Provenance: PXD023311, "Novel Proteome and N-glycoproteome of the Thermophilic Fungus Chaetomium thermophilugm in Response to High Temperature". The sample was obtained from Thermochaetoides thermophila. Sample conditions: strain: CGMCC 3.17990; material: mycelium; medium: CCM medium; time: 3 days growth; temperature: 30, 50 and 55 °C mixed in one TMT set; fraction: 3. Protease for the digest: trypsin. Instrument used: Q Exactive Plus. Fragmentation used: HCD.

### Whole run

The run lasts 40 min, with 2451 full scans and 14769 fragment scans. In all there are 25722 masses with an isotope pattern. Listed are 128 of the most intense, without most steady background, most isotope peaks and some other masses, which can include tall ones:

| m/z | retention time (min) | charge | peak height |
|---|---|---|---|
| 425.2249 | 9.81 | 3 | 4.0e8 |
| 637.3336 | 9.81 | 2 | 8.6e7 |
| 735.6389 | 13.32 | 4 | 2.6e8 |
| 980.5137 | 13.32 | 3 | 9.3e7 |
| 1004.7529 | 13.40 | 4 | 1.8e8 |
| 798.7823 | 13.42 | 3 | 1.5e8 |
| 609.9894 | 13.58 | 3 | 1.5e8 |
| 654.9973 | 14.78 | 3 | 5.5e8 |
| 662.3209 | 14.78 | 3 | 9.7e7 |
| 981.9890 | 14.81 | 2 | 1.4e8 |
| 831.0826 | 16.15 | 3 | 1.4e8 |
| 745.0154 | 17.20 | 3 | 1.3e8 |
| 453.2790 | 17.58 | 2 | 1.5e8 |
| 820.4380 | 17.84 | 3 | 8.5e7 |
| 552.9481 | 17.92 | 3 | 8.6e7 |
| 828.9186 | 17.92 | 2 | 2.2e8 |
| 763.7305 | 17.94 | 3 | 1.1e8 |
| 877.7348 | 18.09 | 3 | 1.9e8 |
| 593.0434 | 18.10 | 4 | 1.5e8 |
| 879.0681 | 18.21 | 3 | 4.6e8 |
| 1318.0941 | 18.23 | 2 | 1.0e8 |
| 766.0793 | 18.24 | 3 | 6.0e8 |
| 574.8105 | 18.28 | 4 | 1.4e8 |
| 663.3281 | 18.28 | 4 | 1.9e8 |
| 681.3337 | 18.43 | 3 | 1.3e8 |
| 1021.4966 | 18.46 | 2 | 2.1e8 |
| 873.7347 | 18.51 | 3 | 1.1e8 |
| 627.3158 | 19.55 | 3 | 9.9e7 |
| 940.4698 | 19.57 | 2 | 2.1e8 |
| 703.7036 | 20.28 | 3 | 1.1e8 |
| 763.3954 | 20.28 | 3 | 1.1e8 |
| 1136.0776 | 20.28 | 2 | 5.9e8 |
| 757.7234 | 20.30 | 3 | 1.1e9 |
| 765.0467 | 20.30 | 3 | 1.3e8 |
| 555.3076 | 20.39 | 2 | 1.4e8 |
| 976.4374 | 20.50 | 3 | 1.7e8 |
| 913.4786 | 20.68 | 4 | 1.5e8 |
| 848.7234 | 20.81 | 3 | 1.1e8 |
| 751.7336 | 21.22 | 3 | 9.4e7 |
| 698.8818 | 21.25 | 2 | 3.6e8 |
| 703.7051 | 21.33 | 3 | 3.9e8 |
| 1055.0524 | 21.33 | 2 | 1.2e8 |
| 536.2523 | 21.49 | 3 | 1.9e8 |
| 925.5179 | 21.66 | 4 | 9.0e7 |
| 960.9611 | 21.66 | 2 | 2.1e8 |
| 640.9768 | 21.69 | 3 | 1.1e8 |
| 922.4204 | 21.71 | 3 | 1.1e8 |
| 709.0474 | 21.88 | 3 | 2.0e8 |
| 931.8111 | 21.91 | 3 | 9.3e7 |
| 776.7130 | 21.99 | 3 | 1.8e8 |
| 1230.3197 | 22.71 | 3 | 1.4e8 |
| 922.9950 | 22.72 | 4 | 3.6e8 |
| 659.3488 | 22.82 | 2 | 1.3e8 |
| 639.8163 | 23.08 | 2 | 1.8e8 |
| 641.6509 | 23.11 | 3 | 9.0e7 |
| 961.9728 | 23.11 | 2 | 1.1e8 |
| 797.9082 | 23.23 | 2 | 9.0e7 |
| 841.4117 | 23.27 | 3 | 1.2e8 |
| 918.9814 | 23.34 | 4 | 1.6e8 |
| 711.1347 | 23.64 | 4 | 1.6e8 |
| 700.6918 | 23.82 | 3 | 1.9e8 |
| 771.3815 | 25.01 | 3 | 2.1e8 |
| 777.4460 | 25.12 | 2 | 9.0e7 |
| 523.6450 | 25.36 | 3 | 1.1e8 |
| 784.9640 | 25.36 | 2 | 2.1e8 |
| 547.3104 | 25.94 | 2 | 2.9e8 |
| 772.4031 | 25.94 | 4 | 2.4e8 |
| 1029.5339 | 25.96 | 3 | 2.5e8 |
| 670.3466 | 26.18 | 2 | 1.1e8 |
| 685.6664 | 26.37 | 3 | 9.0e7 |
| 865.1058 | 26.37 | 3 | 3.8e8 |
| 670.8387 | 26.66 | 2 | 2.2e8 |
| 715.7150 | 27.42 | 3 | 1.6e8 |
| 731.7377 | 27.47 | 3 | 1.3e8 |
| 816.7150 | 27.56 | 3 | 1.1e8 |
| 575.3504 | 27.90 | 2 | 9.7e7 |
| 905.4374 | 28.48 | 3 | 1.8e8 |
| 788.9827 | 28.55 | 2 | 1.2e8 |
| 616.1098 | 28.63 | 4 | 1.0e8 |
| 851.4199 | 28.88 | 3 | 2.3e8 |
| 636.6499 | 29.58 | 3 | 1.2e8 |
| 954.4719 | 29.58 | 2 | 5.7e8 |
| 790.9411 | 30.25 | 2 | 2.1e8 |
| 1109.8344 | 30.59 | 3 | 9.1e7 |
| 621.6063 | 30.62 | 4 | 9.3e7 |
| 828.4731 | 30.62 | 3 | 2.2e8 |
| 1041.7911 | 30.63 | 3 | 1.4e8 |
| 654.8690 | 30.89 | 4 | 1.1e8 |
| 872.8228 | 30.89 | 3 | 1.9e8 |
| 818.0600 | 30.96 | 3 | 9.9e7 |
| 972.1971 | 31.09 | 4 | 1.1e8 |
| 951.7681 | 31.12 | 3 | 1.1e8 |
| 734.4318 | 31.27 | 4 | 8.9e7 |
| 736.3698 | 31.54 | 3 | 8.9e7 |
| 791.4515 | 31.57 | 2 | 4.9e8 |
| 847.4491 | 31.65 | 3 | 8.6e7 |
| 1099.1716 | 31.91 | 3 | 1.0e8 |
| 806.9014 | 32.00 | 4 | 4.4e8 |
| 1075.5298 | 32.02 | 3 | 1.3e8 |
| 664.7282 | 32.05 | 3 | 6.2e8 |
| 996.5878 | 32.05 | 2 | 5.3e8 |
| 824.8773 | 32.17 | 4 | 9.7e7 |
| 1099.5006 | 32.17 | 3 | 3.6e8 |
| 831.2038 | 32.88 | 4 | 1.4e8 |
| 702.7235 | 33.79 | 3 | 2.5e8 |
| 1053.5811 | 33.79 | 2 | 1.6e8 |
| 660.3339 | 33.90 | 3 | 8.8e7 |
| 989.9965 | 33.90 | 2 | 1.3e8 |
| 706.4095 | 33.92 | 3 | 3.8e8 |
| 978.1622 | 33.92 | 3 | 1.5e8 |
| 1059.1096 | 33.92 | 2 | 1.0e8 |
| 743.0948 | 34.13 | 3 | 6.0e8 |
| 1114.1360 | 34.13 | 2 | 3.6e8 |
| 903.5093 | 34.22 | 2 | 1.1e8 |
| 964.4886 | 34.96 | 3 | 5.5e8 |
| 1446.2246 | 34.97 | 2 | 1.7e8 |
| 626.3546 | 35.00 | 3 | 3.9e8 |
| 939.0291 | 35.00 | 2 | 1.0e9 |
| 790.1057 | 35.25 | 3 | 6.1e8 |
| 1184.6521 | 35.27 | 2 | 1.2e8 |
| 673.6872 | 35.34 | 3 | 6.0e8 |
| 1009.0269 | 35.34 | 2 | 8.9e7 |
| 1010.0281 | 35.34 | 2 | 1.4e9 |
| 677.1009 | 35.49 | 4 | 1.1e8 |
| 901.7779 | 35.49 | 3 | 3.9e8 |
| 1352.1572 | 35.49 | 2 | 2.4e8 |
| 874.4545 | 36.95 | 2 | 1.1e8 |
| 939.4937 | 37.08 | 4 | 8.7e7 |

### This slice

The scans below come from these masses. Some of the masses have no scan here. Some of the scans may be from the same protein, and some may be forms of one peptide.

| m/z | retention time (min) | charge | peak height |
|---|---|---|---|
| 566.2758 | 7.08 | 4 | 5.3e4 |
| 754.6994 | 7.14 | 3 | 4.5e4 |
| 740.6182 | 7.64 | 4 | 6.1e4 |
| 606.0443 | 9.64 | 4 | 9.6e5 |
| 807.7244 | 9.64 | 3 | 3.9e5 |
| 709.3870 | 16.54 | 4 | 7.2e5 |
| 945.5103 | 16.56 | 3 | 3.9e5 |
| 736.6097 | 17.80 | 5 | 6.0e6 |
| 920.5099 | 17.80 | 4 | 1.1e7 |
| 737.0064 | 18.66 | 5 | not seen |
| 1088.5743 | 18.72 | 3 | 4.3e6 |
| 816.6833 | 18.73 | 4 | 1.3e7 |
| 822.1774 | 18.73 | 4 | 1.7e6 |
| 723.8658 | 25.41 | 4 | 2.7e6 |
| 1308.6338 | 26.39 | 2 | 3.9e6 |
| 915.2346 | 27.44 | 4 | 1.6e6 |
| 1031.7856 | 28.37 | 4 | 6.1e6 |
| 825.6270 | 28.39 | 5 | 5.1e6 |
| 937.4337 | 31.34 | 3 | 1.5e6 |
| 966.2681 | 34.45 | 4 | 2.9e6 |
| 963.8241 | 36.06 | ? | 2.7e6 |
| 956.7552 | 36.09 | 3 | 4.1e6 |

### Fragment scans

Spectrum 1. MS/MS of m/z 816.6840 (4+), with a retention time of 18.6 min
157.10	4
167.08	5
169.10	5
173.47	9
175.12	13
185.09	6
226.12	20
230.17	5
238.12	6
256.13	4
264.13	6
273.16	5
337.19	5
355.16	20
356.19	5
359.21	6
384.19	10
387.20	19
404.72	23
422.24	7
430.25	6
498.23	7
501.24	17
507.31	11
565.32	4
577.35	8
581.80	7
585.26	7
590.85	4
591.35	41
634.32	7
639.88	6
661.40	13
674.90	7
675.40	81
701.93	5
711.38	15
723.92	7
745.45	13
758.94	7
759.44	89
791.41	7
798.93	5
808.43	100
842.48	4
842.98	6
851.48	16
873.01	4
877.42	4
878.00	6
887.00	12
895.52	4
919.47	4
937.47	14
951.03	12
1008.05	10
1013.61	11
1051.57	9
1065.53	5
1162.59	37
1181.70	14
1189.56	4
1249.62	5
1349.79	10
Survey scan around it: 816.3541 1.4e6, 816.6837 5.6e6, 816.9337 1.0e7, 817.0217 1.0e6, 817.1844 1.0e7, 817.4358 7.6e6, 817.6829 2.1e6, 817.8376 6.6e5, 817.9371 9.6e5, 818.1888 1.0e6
Interpreted peaks:
175.12  y1 +R
387.20  y3 +PD
501.24  y4 +N
711.38  y6 +PI
356.19  y6++
808.43  y7 +P
404.72  y7++
937.47  y8 +E
1065.53  y9 +Q
1162.59  y10 +P
581.80  y10++
1249.62  y11 +S
359.21  b1 +[+229.1629]-E
430.25  b2 +A
1013.61  b5 +PK[+229.1629]E
507.31  b5++
1181.70  b7 +PA
591.35  b7++
639.88  b8++ +P
1349.79  b9 +A
675.40  b9++
723.92  b10++ +P
759.44  b11++ +A
851.48  b13++ +PS
887.00  b14++ +A
951.03  b15++ +Q
1008.05  b16++ +N
1051.57  b17++ +S
791.41  y7-NH3
919.47  y8-H2O
842.48  b13-H2O++
878.00  b14-H2O++
157.10  internal-PS-CO
167.08  internal-PS-H2O
169.10  internal-AP
185.09  internal-PS
226.12  internal-PQ
238.12  internal-APS-H2O
256.13  internal-APS
337.19  internal-PAPA
355.16  internal-PQE
384.19  internal-PSAQ
422.24  internal-PPIN
498.23  internal-PSAQN
585.26  internal-PSAQNS
634.32  internal-PPINPD
230.17  whole tag
842.98  b13-H2O++ isotope
Best hit: [+229.1629]-EAPK[+229.1629]EPAPAPAPSAQNSPQEPPINPDR
P(correct): 0.99
Close rivals: none close

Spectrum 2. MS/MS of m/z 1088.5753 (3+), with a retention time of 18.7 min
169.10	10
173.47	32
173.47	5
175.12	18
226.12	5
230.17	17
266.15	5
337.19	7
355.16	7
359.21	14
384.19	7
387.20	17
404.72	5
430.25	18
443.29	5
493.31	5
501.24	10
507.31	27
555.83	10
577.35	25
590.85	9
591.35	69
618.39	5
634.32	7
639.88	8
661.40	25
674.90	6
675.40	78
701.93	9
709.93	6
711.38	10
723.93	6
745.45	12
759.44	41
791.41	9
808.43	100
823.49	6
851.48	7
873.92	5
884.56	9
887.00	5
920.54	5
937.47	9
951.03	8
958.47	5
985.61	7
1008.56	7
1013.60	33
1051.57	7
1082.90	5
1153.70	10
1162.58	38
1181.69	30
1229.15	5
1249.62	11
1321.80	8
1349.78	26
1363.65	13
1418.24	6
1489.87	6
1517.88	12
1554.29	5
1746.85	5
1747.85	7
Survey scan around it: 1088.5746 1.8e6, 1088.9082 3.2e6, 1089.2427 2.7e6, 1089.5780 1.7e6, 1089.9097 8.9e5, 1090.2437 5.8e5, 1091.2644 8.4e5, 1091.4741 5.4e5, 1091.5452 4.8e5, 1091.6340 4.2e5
The same neutral mass as scan 1, at another charge and at about the same time. The peaks in common include scan 1's y3, y4, y6, y7, y7++, y8, y10 and y11.
Interpreted peaks:
175.12  y1 +R
387.20  y3 +PD
501.24  y4 +N
711.38  y6 +PI
808.43  y7 +P
404.72  y7++
937.47  y8 +E
1162.58  y10 +PQ
1249.62  y11 +S
1363.65  y12 +N
1746.85  y16
873.92  y16++
359.21  b1 +[+229.1629]-E
430.25  b2 +A
884.56  b4 +PK[+229.1629]
1013.60  b5 +E
507.31  b5++
555.83  b6++ +P
1181.69  b7 +A
591.35  b7++
639.88  b8++ +P
1349.78  b9 +A
675.40  b9++
723.93  b10++ +P
1517.88  b11 +A
759.44  b11++
851.48  b13++ +PS
887.00  b14++ +A
951.03  b15++ +Q
1051.57  b17++ +NS
791.41  y7-NH3
985.61  a5
1153.70  a7
1082.90  p-NH3+++
169.10  internal-AP
226.12  internal-PQ
266.15  internal-PAP
337.19  internal-PAPA
355.16  internal-PQE
384.19  internal-PSAQ
634.32  internal-PPINPD
230.17  whole tag
1747.85  y16 isotope
Best hit: [+229.1629]-EAPK[+229.1629]EPAPAPAPSAQNSPQEPPINPDR
P(correct): 0.99
Close rivals: none close

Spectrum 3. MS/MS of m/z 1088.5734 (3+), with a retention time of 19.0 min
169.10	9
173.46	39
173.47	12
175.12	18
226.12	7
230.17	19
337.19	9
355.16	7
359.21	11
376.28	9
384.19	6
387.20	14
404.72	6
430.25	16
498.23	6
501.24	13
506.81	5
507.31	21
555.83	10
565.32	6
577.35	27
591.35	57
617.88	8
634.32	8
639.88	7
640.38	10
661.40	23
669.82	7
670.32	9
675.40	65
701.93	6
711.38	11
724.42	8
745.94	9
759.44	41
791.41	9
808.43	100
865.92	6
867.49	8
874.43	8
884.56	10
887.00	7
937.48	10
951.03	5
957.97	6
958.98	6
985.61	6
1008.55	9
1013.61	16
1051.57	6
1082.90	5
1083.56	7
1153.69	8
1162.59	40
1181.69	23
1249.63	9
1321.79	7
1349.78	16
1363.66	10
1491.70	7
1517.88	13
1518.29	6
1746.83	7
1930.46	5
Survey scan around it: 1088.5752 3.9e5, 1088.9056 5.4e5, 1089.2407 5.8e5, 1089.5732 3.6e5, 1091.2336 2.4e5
The same precursor as scan 2 and at about the same time. Shared peaks include scan 2's y6, y7, y7++, y8, y10, y11, y12 and y16.
Interpreted peaks:
175.12  y1 +R
387.20  y3 +PD
501.24  y4 +N
711.38  y6 +PI
808.43  y7 +P
404.72  y7++
937.48  y8 +E
1162.59  y10 +PQ
1249.63  y11 +S
1363.66  y12 +N
1746.83  y16
957.97  y18++ +PA
359.21  b1 +[+229.1629]-E
430.25  b2 +A
884.56  b4 +PK[+229.1629]
1013.61  b5 +E
507.31  b5++
555.83  b6++ +P
1181.69  b7 +A
591.35  b7++
639.88  b8++ +P
1349.78  b9 +A
675.40  b9++
1517.88  b11 +PA
759.44  b11++
887.00  b14++ +PSA
951.03  b15++ +Q
1051.57  b17++ +NS
791.41  y7-NH3
985.61  a5
1153.69  a7
1321.79  a9
1082.90  p-NH3+++
169.10  internal-AP
226.12  internal-PQ
337.19  internal-PAPA
355.16  internal-PQE
384.19  internal-PSAQ
498.23  internal-PSAQN
634.32  internal-PPINPD
230.17  whole tag
640.38  b8++ isotope
Best hit: [+229.1629]-EAPK[+229.1629]EPAPAPAPSAQNSPQEPPINPDR
P(correct): 0.99
Close rivals: none close

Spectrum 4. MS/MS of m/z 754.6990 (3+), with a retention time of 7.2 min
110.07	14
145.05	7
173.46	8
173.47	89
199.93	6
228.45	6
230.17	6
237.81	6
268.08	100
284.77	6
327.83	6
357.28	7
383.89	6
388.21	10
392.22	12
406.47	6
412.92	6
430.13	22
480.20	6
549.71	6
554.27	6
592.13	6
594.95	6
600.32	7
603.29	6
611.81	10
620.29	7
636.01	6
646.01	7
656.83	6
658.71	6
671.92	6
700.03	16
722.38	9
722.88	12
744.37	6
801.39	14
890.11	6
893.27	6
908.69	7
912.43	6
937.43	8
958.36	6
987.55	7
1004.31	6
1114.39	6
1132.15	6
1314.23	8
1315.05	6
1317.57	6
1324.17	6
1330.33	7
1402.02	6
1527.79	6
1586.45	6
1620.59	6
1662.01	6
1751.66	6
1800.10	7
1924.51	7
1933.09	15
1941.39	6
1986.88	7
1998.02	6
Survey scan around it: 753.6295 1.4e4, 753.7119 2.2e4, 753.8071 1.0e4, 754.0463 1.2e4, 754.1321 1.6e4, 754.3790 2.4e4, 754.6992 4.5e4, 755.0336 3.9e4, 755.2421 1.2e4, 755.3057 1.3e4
Interpreted peaks:
744.37  y7
801.39  y8 +G
388.21  b5++
603.29  b9++
912.43  y9-NH3
110.07  imm(H)
230.17  whole tag
Best hit: [+229.1629]-HPSHSSTQNQQGPDQAASR
P(correct): 0.60
Close rivals: none close

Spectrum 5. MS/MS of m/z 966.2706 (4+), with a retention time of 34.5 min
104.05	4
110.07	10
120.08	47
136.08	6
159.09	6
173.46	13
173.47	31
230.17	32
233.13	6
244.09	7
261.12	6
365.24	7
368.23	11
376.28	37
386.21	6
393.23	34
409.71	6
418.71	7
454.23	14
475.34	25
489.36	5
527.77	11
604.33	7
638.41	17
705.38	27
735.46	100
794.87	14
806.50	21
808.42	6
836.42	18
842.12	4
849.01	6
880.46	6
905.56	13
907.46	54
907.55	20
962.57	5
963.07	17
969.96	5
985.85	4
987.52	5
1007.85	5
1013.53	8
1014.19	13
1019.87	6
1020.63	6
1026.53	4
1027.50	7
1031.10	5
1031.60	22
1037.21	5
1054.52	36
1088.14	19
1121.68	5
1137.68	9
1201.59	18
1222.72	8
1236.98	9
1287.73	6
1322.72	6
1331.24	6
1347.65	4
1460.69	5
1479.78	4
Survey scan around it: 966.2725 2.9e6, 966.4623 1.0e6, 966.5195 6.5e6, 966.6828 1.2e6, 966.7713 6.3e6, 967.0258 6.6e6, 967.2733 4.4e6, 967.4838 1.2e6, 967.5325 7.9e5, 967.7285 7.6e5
Interpreted peaks:
376.28  y1 +K[+229.1629]
475.34  y2 +V
638.41  y3 +Y
735.46  y4 +P
368.23  y4++
806.50  y5 +A
907.55  y6 +T
1020.63  y7 +L
1121.68  y8 +T
1222.72  y9 +T
393.23  b1 +[+229.1629]-Y
604.33  b3 +PN
705.38  b4 +T
836.42  b5 +M
907.46  b6 +A
1054.52  b7 +F
1201.59  b8 +F
365.24  a1
808.42  a5
1026.53  a7
233.13  internal-PY-CO
244.09  internal-NE
261.12  internal-PY
104.05  imm(M)
110.07  imm(H)
120.08  imm(F)
136.08  imm(Y)
230.17  whole tag
Best hit: [+229.1629]-YPNTMAFFSGNEVIHDLK[+229.1629]N[+0.9840]TTLTAPYVK[+229.1629] as its M+2 isotope
P(correct): 0.35
Close rivals: [+229.1629]-YPNTMAFFSGN[+0.9840]EVIHDLK[+229.1629]NTTLTAPYVK[+229.1629] as its M+2 isotope [0.25]; [+229.1629]-YPNTMAFFSGNEVIHDLK[+229.1629]NTTLTAPYVK[+229.1629] as its M+3 isotope [0.25]

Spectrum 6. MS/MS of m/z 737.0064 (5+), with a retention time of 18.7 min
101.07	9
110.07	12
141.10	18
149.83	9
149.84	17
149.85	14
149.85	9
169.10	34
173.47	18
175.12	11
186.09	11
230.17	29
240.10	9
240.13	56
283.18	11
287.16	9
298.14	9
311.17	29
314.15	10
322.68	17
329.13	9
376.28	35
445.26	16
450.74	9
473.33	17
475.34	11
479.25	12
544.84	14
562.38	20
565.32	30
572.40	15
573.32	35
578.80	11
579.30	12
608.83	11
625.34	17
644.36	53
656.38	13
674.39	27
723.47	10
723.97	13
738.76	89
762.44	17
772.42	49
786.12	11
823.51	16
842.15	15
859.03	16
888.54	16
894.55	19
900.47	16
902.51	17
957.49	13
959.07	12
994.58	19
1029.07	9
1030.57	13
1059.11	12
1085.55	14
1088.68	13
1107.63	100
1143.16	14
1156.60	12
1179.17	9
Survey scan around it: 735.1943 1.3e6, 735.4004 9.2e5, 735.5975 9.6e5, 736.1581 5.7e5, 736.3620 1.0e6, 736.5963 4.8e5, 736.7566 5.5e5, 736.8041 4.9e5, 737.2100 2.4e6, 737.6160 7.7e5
Interpreted peaks:
376.28  y1 +K[+229.1629]
1088.68  y5
544.84  y5++
723.47  y6++ +K[+229.1629]
823.51  y8++ +AE
859.03  y9++ +A
894.55  y10++ +A
959.07  y11++ +E
994.58  y12++ +A
1059.11  y13++ +Q[+0.9840]
1107.63  y14++ +P
738.76  y14+++
1143.16  y15++ +A
762.44  y15+++
786.12  y16+++ +A
842.15  y18+++ +PA
445.26  b2 +[+229.1629]-SQ
573.32  b3 +Q
644.36  b4 +A
772.42  b5 +Q
900.47  b6 +Q
957.49  b7 +G
1085.55  b8 +Q
1156.60  b9 +A
141.10  internal-AP-CO
169.10  internal-AP
186.09  internal-QG
240.13  internal-APA
298.14  internal-APQ[+0.9840]
311.17  internal-APAA
314.15  internal-QQG
101.07  imm(Q)
230.17  whole tag
723.97  y6++ isotope
Best hit: [+229.1629]-SQQAQQGQAPAAAPQ[+0.9840]AEAAAEK[+229.1629]PK[+229.1629]EEK[+229.1629] as its M+1 isotope
P(correct): 0.90
Close rivals: none close

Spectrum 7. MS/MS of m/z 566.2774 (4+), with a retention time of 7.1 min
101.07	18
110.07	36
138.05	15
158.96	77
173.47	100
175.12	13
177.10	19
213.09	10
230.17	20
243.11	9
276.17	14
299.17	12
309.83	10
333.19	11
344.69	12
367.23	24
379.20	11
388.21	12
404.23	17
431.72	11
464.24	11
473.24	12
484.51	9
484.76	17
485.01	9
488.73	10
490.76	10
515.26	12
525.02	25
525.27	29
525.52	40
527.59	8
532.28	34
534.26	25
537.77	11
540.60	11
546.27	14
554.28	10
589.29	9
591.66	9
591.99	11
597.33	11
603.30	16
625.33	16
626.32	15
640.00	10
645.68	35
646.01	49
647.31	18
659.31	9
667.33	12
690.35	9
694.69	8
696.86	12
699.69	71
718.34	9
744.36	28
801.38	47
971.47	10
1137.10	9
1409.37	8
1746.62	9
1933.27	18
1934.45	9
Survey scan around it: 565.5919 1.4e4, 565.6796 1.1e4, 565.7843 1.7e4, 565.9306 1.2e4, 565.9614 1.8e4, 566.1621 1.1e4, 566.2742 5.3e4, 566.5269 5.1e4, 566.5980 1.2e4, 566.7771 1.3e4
Interpreted peaks:
175.12  y1 +R
333.19  y3 +AS
404.23  y4 +A
532.28  y5 +Q
647.31  y6 +D
744.36  y7 +P
801.38  y8 +G
367.23  b1 +[+229.1629]-H
344.69  b4++ +PSH
388.21  b5++ +S
431.72  b6++ +S
546.27  b8++ +TQ
603.30  b9++ +N
667.33  b10++ +Q
515.26  y5-NH3
379.20  b5-H2O++
473.24  b7-H2O++
101.07  imm(Q)
110.07  imm(H)
230.17  whole tag
Best hit: [+229.1629]-HPSHSSTQNQQGPDQAASR
P(correct): 0.99
Close rivals: none close

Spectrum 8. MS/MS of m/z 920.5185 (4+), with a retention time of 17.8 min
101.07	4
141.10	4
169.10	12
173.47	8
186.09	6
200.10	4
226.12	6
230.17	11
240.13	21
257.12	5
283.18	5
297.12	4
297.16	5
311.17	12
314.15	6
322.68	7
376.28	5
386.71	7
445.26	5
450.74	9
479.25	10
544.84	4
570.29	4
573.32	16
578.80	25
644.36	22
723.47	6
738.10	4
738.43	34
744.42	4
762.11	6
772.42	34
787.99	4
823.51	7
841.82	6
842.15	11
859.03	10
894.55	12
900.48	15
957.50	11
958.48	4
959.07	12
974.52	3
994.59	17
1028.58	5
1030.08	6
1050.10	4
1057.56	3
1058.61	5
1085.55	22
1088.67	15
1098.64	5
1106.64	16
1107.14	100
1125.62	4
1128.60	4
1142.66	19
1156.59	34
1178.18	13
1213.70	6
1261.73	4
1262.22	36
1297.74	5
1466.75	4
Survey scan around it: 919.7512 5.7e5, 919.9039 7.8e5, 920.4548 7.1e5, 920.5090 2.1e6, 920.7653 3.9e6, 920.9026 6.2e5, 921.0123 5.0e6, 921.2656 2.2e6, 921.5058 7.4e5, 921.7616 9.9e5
Interpreted peaks:
376.28  y1 +K[+229.1629]
1088.67  y5
544.84  y5++
723.47  y6++ +K[+229.1629]
787.99  y7++ +E
823.51  y8++ +A
859.03  y9++ +A
894.55  y10++ +A
959.07  y11++ +E
994.59  y12++ +A
1058.61  y13++ +Q
1107.14  y14++ +P
738.43  y14+++
1142.66  y15++ +A
762.11  y15+++
1178.18  y16++ +A
1213.70  y17++ +A
1262.22  y18++ +P
841.82  y18+++
1297.74  y19++ +A
445.26  b2 +[+229.1629]-SQ
573.32  b3 +Q
644.36  b4 +A
772.42  b5 +Q
900.48  b6 +Q
957.50  b7 +G
1085.55  b8 +Q
1156.59  b9 +A
1466.75  b13
1050.10  y13-NH3++
1098.64  y14-NH3++
744.42  a5
1057.56  a8
1128.60  a9
141.10  internal-AP-CO
169.10  internal-AP
186.09  internal-QG
200.10  internal-QA
226.12  internal-PQ
240.13  internal-APA
257.12  internal-QQ
297.16  internal-QAP
311.17  internal-APAA
314.15  internal-QQG
101.07  imm(Q)
230.17  whole tag
842.15  y18+++ isotope
Best hit: [+229.1629]-SQQAQQGQAPAAAPQAEAAAEK[+229.1629]PK[+229.1629]EEK[+229.1629]
P(correct): 0.90
Close rivals: none close

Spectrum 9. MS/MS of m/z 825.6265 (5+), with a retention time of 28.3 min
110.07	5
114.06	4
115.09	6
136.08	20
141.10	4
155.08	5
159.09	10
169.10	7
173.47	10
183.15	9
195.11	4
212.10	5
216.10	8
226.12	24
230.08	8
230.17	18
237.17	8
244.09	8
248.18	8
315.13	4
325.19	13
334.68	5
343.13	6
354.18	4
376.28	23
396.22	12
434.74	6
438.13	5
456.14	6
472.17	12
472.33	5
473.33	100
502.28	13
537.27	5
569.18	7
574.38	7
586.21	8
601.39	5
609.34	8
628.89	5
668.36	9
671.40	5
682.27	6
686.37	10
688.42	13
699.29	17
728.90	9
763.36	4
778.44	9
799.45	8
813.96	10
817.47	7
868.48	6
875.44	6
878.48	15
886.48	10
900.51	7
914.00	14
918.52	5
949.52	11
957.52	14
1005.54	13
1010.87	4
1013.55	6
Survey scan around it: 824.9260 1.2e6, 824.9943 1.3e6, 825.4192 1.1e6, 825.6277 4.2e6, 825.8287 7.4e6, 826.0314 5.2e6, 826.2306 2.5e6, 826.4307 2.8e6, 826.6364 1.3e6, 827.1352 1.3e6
Interpreted peaks:
376.28  y1 +K[+229.1629]
473.33  y2 +P
237.17  y2++
574.38  y3 +T
688.42  y4 +N
817.47  y5 +E
918.52  y6 +T
1005.54  y7 +S
1010.87  y26+++
114.06  b1 +[+42.0106]-A
343.13  b3 +DN
472.17  b4 +E
586.21  b5 +N
699.29  b6 +I
671.40  y4-NH3
799.45  y5-H2O
900.51  y6-H2O
569.18  b5-NH3
682.27  b6-NH3
315.13  a3
141.10  internal-AP-CO
155.08  internal-GP
169.10  internal-AP
195.11  internal-PP
216.10  internal-QS
226.12  internal-PQ
230.08  internal-DN
244.09  internal-NE
325.19  internal-NIP
396.22  internal-PQVA
537.27  internal-PPSGPT
230.17  whole tag
Best hit: [+42.0106]-ADNENIPQVAPPSGPTPEPK[+229.1629]PAAVAEAAQSTENTPK[+229.1629]
P(correct): 0.90
Close rivals: none close

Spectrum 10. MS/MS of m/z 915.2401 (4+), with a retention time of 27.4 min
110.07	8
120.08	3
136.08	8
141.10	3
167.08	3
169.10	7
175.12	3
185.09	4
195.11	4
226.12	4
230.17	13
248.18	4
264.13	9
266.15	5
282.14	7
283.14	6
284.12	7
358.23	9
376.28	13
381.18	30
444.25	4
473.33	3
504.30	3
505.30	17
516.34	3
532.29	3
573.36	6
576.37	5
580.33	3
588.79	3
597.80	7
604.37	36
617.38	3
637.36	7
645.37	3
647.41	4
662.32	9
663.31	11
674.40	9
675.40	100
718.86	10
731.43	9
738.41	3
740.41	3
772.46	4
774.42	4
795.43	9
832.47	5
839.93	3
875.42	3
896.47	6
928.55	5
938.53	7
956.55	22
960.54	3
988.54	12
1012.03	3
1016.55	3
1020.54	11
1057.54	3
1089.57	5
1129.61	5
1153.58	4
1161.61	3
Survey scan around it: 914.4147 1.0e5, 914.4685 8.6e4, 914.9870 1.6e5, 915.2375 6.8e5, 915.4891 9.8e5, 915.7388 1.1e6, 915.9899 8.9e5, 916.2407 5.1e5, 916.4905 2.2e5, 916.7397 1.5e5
Interpreted peaks:
376.28  y1 +K[+229.1629]
580.33  y3 +GM[+15.9949]
637.36  y4 +G
738.41  y5 +T
795.43  y6 +G
896.47  y7 +T
1153.58  y9 +EQ
1020.54  y17++
1161.61  y20++ +PAN
358.23  b1 +[+229.1629]-Q
505.30  b2 +F
604.37  b3 +V
675.40  b4 +A
772.46  b5 +P
956.55  b7 +PS
516.34  y3-CH4SO
573.36  y4-CH4SO
674.40  y5-CH4SO
731.43  y6-CH4SO
832.47  y7-CH4SO
960.54  y8-CH4SO
1089.57  y9-CH4SO
988.54  y17-CH4SO++
1012.03  y17-NH3++
1129.61  y20-CH4SO++
938.53  b7-H2O
576.37  a3
647.41  a4
928.55  a7
141.10  internal-AP-CO
167.08  internal-PS-H2O
169.10  internal-AP
185.09  internal-PS
195.11  internal-PP
264.13  internal-PPS-H2O
266.15  internal-APP
282.14  internal-PPS
283.14  internal-PAN
284.12  internal-PAD
381.18  internal-PPAD
532.29  internal-PPVTH
645.37  internal-PPVTHI
110.07  imm(H)
120.08  imm(F)
230.17  whole tag
Best hit: [+229.1629]-QFVAPPSPPADPANPPVTHIEIEQTGTGGM[+15.9949]K[+229.1629]
P(correct): 0.90
Close rivals: none close

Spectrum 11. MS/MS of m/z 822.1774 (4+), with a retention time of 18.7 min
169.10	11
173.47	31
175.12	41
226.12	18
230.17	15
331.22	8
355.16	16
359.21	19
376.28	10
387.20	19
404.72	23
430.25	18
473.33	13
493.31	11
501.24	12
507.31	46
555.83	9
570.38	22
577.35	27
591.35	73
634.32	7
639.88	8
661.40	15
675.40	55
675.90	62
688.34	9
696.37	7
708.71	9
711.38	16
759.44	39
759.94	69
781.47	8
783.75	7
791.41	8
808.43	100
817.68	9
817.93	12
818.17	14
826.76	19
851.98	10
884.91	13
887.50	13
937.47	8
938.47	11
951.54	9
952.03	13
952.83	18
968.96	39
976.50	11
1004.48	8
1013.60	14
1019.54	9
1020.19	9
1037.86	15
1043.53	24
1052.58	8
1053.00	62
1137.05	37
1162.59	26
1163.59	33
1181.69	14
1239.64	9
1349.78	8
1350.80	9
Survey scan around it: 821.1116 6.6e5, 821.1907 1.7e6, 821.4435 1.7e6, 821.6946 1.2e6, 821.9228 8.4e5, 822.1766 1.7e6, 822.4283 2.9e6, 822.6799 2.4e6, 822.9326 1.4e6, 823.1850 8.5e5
Interpreted peaks: no ion series assigned
Best hit: unassigned

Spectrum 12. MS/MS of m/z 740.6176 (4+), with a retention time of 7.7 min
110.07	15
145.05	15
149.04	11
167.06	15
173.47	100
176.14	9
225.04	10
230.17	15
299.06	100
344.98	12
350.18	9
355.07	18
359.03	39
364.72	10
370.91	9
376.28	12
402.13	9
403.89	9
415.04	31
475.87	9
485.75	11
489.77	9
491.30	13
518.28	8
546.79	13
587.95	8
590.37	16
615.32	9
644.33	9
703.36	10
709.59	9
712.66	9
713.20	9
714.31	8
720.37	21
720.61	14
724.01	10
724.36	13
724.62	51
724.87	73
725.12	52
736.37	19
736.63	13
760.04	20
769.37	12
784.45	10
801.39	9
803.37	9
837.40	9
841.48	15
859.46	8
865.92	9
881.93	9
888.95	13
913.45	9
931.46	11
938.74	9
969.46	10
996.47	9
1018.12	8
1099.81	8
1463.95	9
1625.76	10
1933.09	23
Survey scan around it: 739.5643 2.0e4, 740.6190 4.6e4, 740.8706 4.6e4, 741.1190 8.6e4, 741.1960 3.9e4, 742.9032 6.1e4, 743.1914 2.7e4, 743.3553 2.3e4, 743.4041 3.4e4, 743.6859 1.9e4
Interpreted peaks:
376.28  y1 +K[+229.1629]
491.30  y2 +D
590.37  y3 +V
784.45  y5 +GH
841.48  y6 +G
489.77  y7++ +H
518.28  y8++ +G
546.79  y9++ +G
615.32  y10++ +H
587.95  y16+++
485.75  b7++
837.40  b14++
865.92  b15++ +G
703.36  y12-H2O++
724.62  p-CH4SO++++
736.37  p-NH3++++
110.07  imm(H)
230.17  whole tag
724.87  p-CH4SO++++ isotope
725.12  p-CH4SO++++ 2nd isotope
Best hit: [+229.1629]-RGEGPPM[+15.9949]EVSGHGHGHGGHGGHVDK[+229.1629]
P(correct): 0.99
Close rivals: none close

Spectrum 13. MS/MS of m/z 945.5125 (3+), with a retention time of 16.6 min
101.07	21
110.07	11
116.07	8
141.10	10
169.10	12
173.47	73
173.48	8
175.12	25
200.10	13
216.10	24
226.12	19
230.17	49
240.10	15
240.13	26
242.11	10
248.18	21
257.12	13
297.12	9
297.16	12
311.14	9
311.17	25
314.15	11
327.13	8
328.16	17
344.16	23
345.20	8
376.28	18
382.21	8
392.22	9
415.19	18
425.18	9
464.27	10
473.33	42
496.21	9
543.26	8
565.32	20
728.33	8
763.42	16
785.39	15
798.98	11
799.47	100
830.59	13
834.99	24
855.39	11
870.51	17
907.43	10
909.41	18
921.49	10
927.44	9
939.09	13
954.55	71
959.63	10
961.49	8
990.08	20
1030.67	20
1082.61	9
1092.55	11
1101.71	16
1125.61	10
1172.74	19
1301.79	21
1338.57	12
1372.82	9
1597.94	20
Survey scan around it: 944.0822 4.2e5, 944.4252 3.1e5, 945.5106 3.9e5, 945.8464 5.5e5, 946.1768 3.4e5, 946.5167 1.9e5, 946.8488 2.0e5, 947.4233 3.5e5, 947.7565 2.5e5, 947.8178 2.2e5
Interpreted peaks:
376.28  y1 +K[+229.1629]
473.33  y2 +P
830.59  y3 +K[+229.1629]
959.63  y4 +E
1030.67  y5 +A
1101.71  y6 +A
1172.74  y7 +A
1301.79  y8 +E
1372.82  y9 +A
1597.94  y11 +PQ
799.47  y11++
834.99  y12++ +A
870.51  y13++ +A
954.55  y15++ +PA
990.08  y16++ +A
1082.61  y18++ +GQ
216.10  b2 +SQ
344.16  b3 +Q
415.19  b4 +A
543.26  b5 +Q
728.33  b7 +QG
927.44  b9 +QA
327.13  b3-NH3
909.41  b9-H2O
141.10  internal-AP-CO
169.10  internal-AP
200.10  internal-QA
226.12  internal-PQ
240.13  internal-APA
257.12  internal-QQ
297.16  internal-QAP
311.17  internal-APAA
314.15  internal-QQG
328.16  internal-QQA
101.07  imm(Q)
230.17  whole tag
Best hit: SQQAQQGQAPAAAPQAEAAAEK[+229.1629]PK[+229.1629]
P(correct): 0.99
Close rivals: none close

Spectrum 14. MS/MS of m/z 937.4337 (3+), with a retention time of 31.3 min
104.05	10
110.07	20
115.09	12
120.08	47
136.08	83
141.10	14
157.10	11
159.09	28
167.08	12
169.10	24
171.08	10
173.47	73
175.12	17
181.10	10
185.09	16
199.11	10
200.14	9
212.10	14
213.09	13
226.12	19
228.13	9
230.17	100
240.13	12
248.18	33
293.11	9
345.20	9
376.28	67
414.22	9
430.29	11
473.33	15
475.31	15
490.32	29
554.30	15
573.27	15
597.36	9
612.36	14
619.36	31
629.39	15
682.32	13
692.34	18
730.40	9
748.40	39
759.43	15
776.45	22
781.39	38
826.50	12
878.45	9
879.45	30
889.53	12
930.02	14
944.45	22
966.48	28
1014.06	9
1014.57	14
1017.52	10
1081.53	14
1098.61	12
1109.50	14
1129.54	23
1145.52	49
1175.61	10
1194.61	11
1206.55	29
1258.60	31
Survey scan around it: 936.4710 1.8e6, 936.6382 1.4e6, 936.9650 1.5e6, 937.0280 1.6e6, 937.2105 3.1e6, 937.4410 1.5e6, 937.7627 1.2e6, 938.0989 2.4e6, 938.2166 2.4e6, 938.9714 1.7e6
Interpreted peaks:
376.28  y1 +K[+229.1629]
490.32  y2 +N
619.36  y3 +E
748.40  y4 +E
879.45  y5 +M
966.48  y6 +S
1129.54  y7 +Y
345.20  b1 +[+229.1629]-N[+0.9840]
730.40  y4-H2O
878.45  b6-CH4SO
228.13  internal-GGL
104.05  imm(M)
136.08  imm(Y)
230.17  whole tag
Best hit: [+229.1629]-N[+0.9840]M[+15.9949]TSVYSGGLMYEYSMEENK[+229.1629] as its M+2 isotope
P(correct): 0.90
Close rivals: none close

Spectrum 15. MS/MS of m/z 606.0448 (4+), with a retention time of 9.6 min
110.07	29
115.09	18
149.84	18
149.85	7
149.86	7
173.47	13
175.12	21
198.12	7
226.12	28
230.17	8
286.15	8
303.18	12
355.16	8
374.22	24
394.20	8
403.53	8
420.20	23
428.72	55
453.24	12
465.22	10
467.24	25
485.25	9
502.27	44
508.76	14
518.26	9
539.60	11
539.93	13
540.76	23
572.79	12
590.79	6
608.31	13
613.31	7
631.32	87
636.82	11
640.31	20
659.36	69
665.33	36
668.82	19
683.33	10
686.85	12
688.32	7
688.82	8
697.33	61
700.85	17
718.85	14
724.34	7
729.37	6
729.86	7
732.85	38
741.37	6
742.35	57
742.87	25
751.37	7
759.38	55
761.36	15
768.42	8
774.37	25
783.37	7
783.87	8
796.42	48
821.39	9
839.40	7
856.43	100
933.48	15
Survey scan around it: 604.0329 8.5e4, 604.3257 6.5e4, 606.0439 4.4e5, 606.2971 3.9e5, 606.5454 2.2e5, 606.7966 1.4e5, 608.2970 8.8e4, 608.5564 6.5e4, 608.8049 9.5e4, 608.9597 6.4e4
Interpreted peaks:
175.12  y1 +R
303.18  y2 +Q
374.22  y3 +A
502.27  y4 +Q
631.32  y5 +E
759.38  y6 +Q
856.43  y7 +P
428.72  y7++
659.36  b4
796.42  b5 +H
933.48  b6 +H
467.24  b6++
540.76  b7++ +M[+15.9949]
403.53  b8+++ +Q
640.31  b9++ +A
668.82  b10++ +G
697.33  b11++ +G
465.22  b11+++
732.85  b12++ +A
783.37  b13++ +T
286.15  y2-NH3
485.25  y4-NH3
613.31  y5-H2O
741.37  y6-H2O
742.35  y6-NH3
839.40  y7-NH3
420.20  y7-NH3++
688.32  b11-H2O++
688.82  b11-NH3++
774.37  b13-H2O++
768.42  a5
198.12  internal-PQ-CO
226.12  internal-PQ
355.16  internal-PQE
110.07  imm(H)
230.17  whole tag
Best hit: [+229.1629]-NSLDHHM[+15.9949]QAGGATPQEQAQR
P(correct): 0.99
Close rivals: none close

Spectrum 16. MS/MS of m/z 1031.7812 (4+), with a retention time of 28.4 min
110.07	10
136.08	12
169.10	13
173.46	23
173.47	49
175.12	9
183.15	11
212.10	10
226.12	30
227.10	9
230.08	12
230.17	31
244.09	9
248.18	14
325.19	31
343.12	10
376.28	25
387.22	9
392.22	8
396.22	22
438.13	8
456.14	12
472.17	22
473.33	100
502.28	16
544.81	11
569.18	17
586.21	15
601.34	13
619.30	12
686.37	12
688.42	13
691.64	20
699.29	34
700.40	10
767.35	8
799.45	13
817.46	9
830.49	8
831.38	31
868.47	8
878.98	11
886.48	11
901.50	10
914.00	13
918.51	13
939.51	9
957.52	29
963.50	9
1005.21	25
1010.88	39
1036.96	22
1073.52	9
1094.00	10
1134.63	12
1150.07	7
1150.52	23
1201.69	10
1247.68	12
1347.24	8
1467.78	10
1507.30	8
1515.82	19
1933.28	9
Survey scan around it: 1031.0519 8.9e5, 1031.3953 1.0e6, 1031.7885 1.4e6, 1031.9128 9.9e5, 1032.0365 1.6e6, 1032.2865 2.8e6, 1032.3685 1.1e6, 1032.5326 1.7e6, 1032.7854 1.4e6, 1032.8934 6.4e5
Same neutral mass as scan 9, in a different charge state and at about the same time. Recurring here: that scan's b5, b6, y1, y2, y4, y5, y6 and y26+++.
Interpreted peaks:
376.28  y1 +K[+229.1629]
473.33  y2 +P
688.42  y4 +NT
817.46  y5 +E
918.51  y6 +T
1134.63  y18++
1247.68  y20++ +PE
1515.82  y26++
1010.88  y26+++
343.12  b3 +[+42.0106]-ADN
472.17  b4 +E
586.21  b5 +N
699.29  b6 +I
799.45  y5-H2O
1507.30  y26-NH3++
569.18  b5-NH3
325.19  internal-NIP
396.22  internal-PQVA
230.17  whole tag
Best hit: [+42.0106]-ADNENIPQVAPPSGPTPEPK[+229.1629]PAAVAEAAQSTENTPK[+229.1629]
P(correct): 0.90
Close rivals: none close

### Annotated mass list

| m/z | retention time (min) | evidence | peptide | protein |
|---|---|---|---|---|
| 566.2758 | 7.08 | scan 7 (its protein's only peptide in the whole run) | [+229.1629]-HPSHSSTQNQQGPDQAASR | magnesium chelatase (G0SGE2) (rests on one peptide) |
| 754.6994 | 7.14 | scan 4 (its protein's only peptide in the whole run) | [+229.1629]-HPSHSSTQNQQGPDQAASR (uncertain) | magnesium chelatase (G0SGE2), if the peptide is right (rests on one peptide) |
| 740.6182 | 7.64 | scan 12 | [+229.1629]-RGEGPPM[+15.9949]EVSGHGHGHGGHGGHVDK[+229.1629] | THO complex subunit 2 (G0S891) |
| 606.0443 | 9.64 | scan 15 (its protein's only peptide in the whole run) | [+229.1629]-NSLDHHM[+15.9949]QAGGATPQEQAQR | Putative chitin synthase regulatory factor (G0S1Q2) (rests on one peptide) |
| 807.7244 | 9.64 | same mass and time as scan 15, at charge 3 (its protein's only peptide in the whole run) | [+229.1629]-NSLDHHM[+15.9949]QAGGATPQEQAQR | Putative chitin synthase regulatory factor (G0S1Q2) (rests on one peptide) |
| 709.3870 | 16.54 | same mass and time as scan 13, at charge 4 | SQQAQQGQAPAAAPQAEAAAEK[+229.1629]PK[+229.1629] | Polyadenylate-binding protein (G0SAP2) |
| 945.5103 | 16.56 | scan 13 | SQQAQQGQAPAAAPQAEAAAEK[+229.1629]PK[+229.1629] | Polyadenylate-binding protein (G0SAP2) |
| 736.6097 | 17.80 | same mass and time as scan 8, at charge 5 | [+229.1629]-SQQAQQGQAPAAAPQAEAAAEK[+229.1629]PK[+229.1629]EEK[+229.1629] | Polyadenylate-binding protein (G0SAP2) |
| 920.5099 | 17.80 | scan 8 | [+229.1629]-SQQAQQGQAPAAAPQAEAAAEK[+229.1629]PK[+229.1629]EEK[+229.1629] | Polyadenylate-binding protein (G0SAP2) |
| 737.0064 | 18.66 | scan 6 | [+229.1629]-SQQAQQGQAPAAAPQ[+0.9840]AEAAAEK[+229.1629]PK[+229.1629]EEK[+229.1629] as its M+1 isotope | Polyadenylate-binding protein (G0SAP2) |
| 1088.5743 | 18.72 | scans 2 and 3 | [+229.1629]-EAPK[+229.1629]EPAPAPAPSAQNSPQEPPINPDR | THO complex subunit 2 (G0S891) |
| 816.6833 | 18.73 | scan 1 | [+229.1629]-EAPK[+229.1629]EPAPAPAPSAQNSPQEPPINPDR | THO complex subunit 2 (G0S891) |
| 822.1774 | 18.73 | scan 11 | not assigned | - |
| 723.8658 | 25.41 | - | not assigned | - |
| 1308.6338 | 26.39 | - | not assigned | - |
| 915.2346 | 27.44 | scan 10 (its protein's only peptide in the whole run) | [+229.1629]-QFVAPPSPPADPANPPVTHIEIEQTGTGGM[+15.9949]K[+229.1629] | Lipocalin-like domain-containing protein (G0SDY3) (rests on one peptide) |
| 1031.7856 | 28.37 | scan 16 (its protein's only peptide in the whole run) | [+42.0106]-ADNENIPQVAPPSGPTPEPK[+229.1629]PAAVAEAAQSTENTPK[+229.1629] | tRNA pseudouridine synthase 1 (G0S3J9) (rests on one peptide) |
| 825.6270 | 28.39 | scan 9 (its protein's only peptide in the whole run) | [+42.0106]-ADNENIPQVAPPSGPTPEPK[+229.1629]PAAVAEAAQSTENTPK[+229.1629] | tRNA pseudouridine synthase 1 (G0S3J9) (rests on one peptide) |
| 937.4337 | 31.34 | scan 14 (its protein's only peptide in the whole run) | [+229.1629]-N[+0.9840]M[+15.9949]TSVYSGGLMYEYSMEENK[+229.1629] as its M+2 isotope | 1,3-beta-glucanosyltransferase (G0S6S8) (rests on one peptide) |
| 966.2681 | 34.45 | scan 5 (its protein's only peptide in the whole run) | [+229.1629]-YPNTMAFFSGNEVIHDLK[+229.1629]N[+0.9840]TTLTAPYVK[+229.1629] as its M+2 isotope (uncertain) | 1,3-beta-glucanosyltransferase (G0S6S8) (rests on one peptide) |
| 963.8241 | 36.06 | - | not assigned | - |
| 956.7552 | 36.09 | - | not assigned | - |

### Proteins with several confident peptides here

- Scans 1, 2, 3 and 12: 2 peptides of THO complex subunit 2 (CTHT_0037990, G0S891, Chaetomium thermophilum). These scans cover residues 1838-1864 and 2623-2647 of its 2651 residues.
- Scans 5 and 14: 2 peptides of 1,3-beta-glucanosyltransferase (CTHT_0035460, G0S6S8, Chaetomium thermophilum). These scans cover residues 152-179 and 284-303 of its 453 residues.
- Scans 6, 8 and 13: 2 peptides of Polyadenylate-binding protein (CTHT_0042990, G0SAP2, Chaetomium thermophilum). These scans cover residues 745-771 of its 777 residues.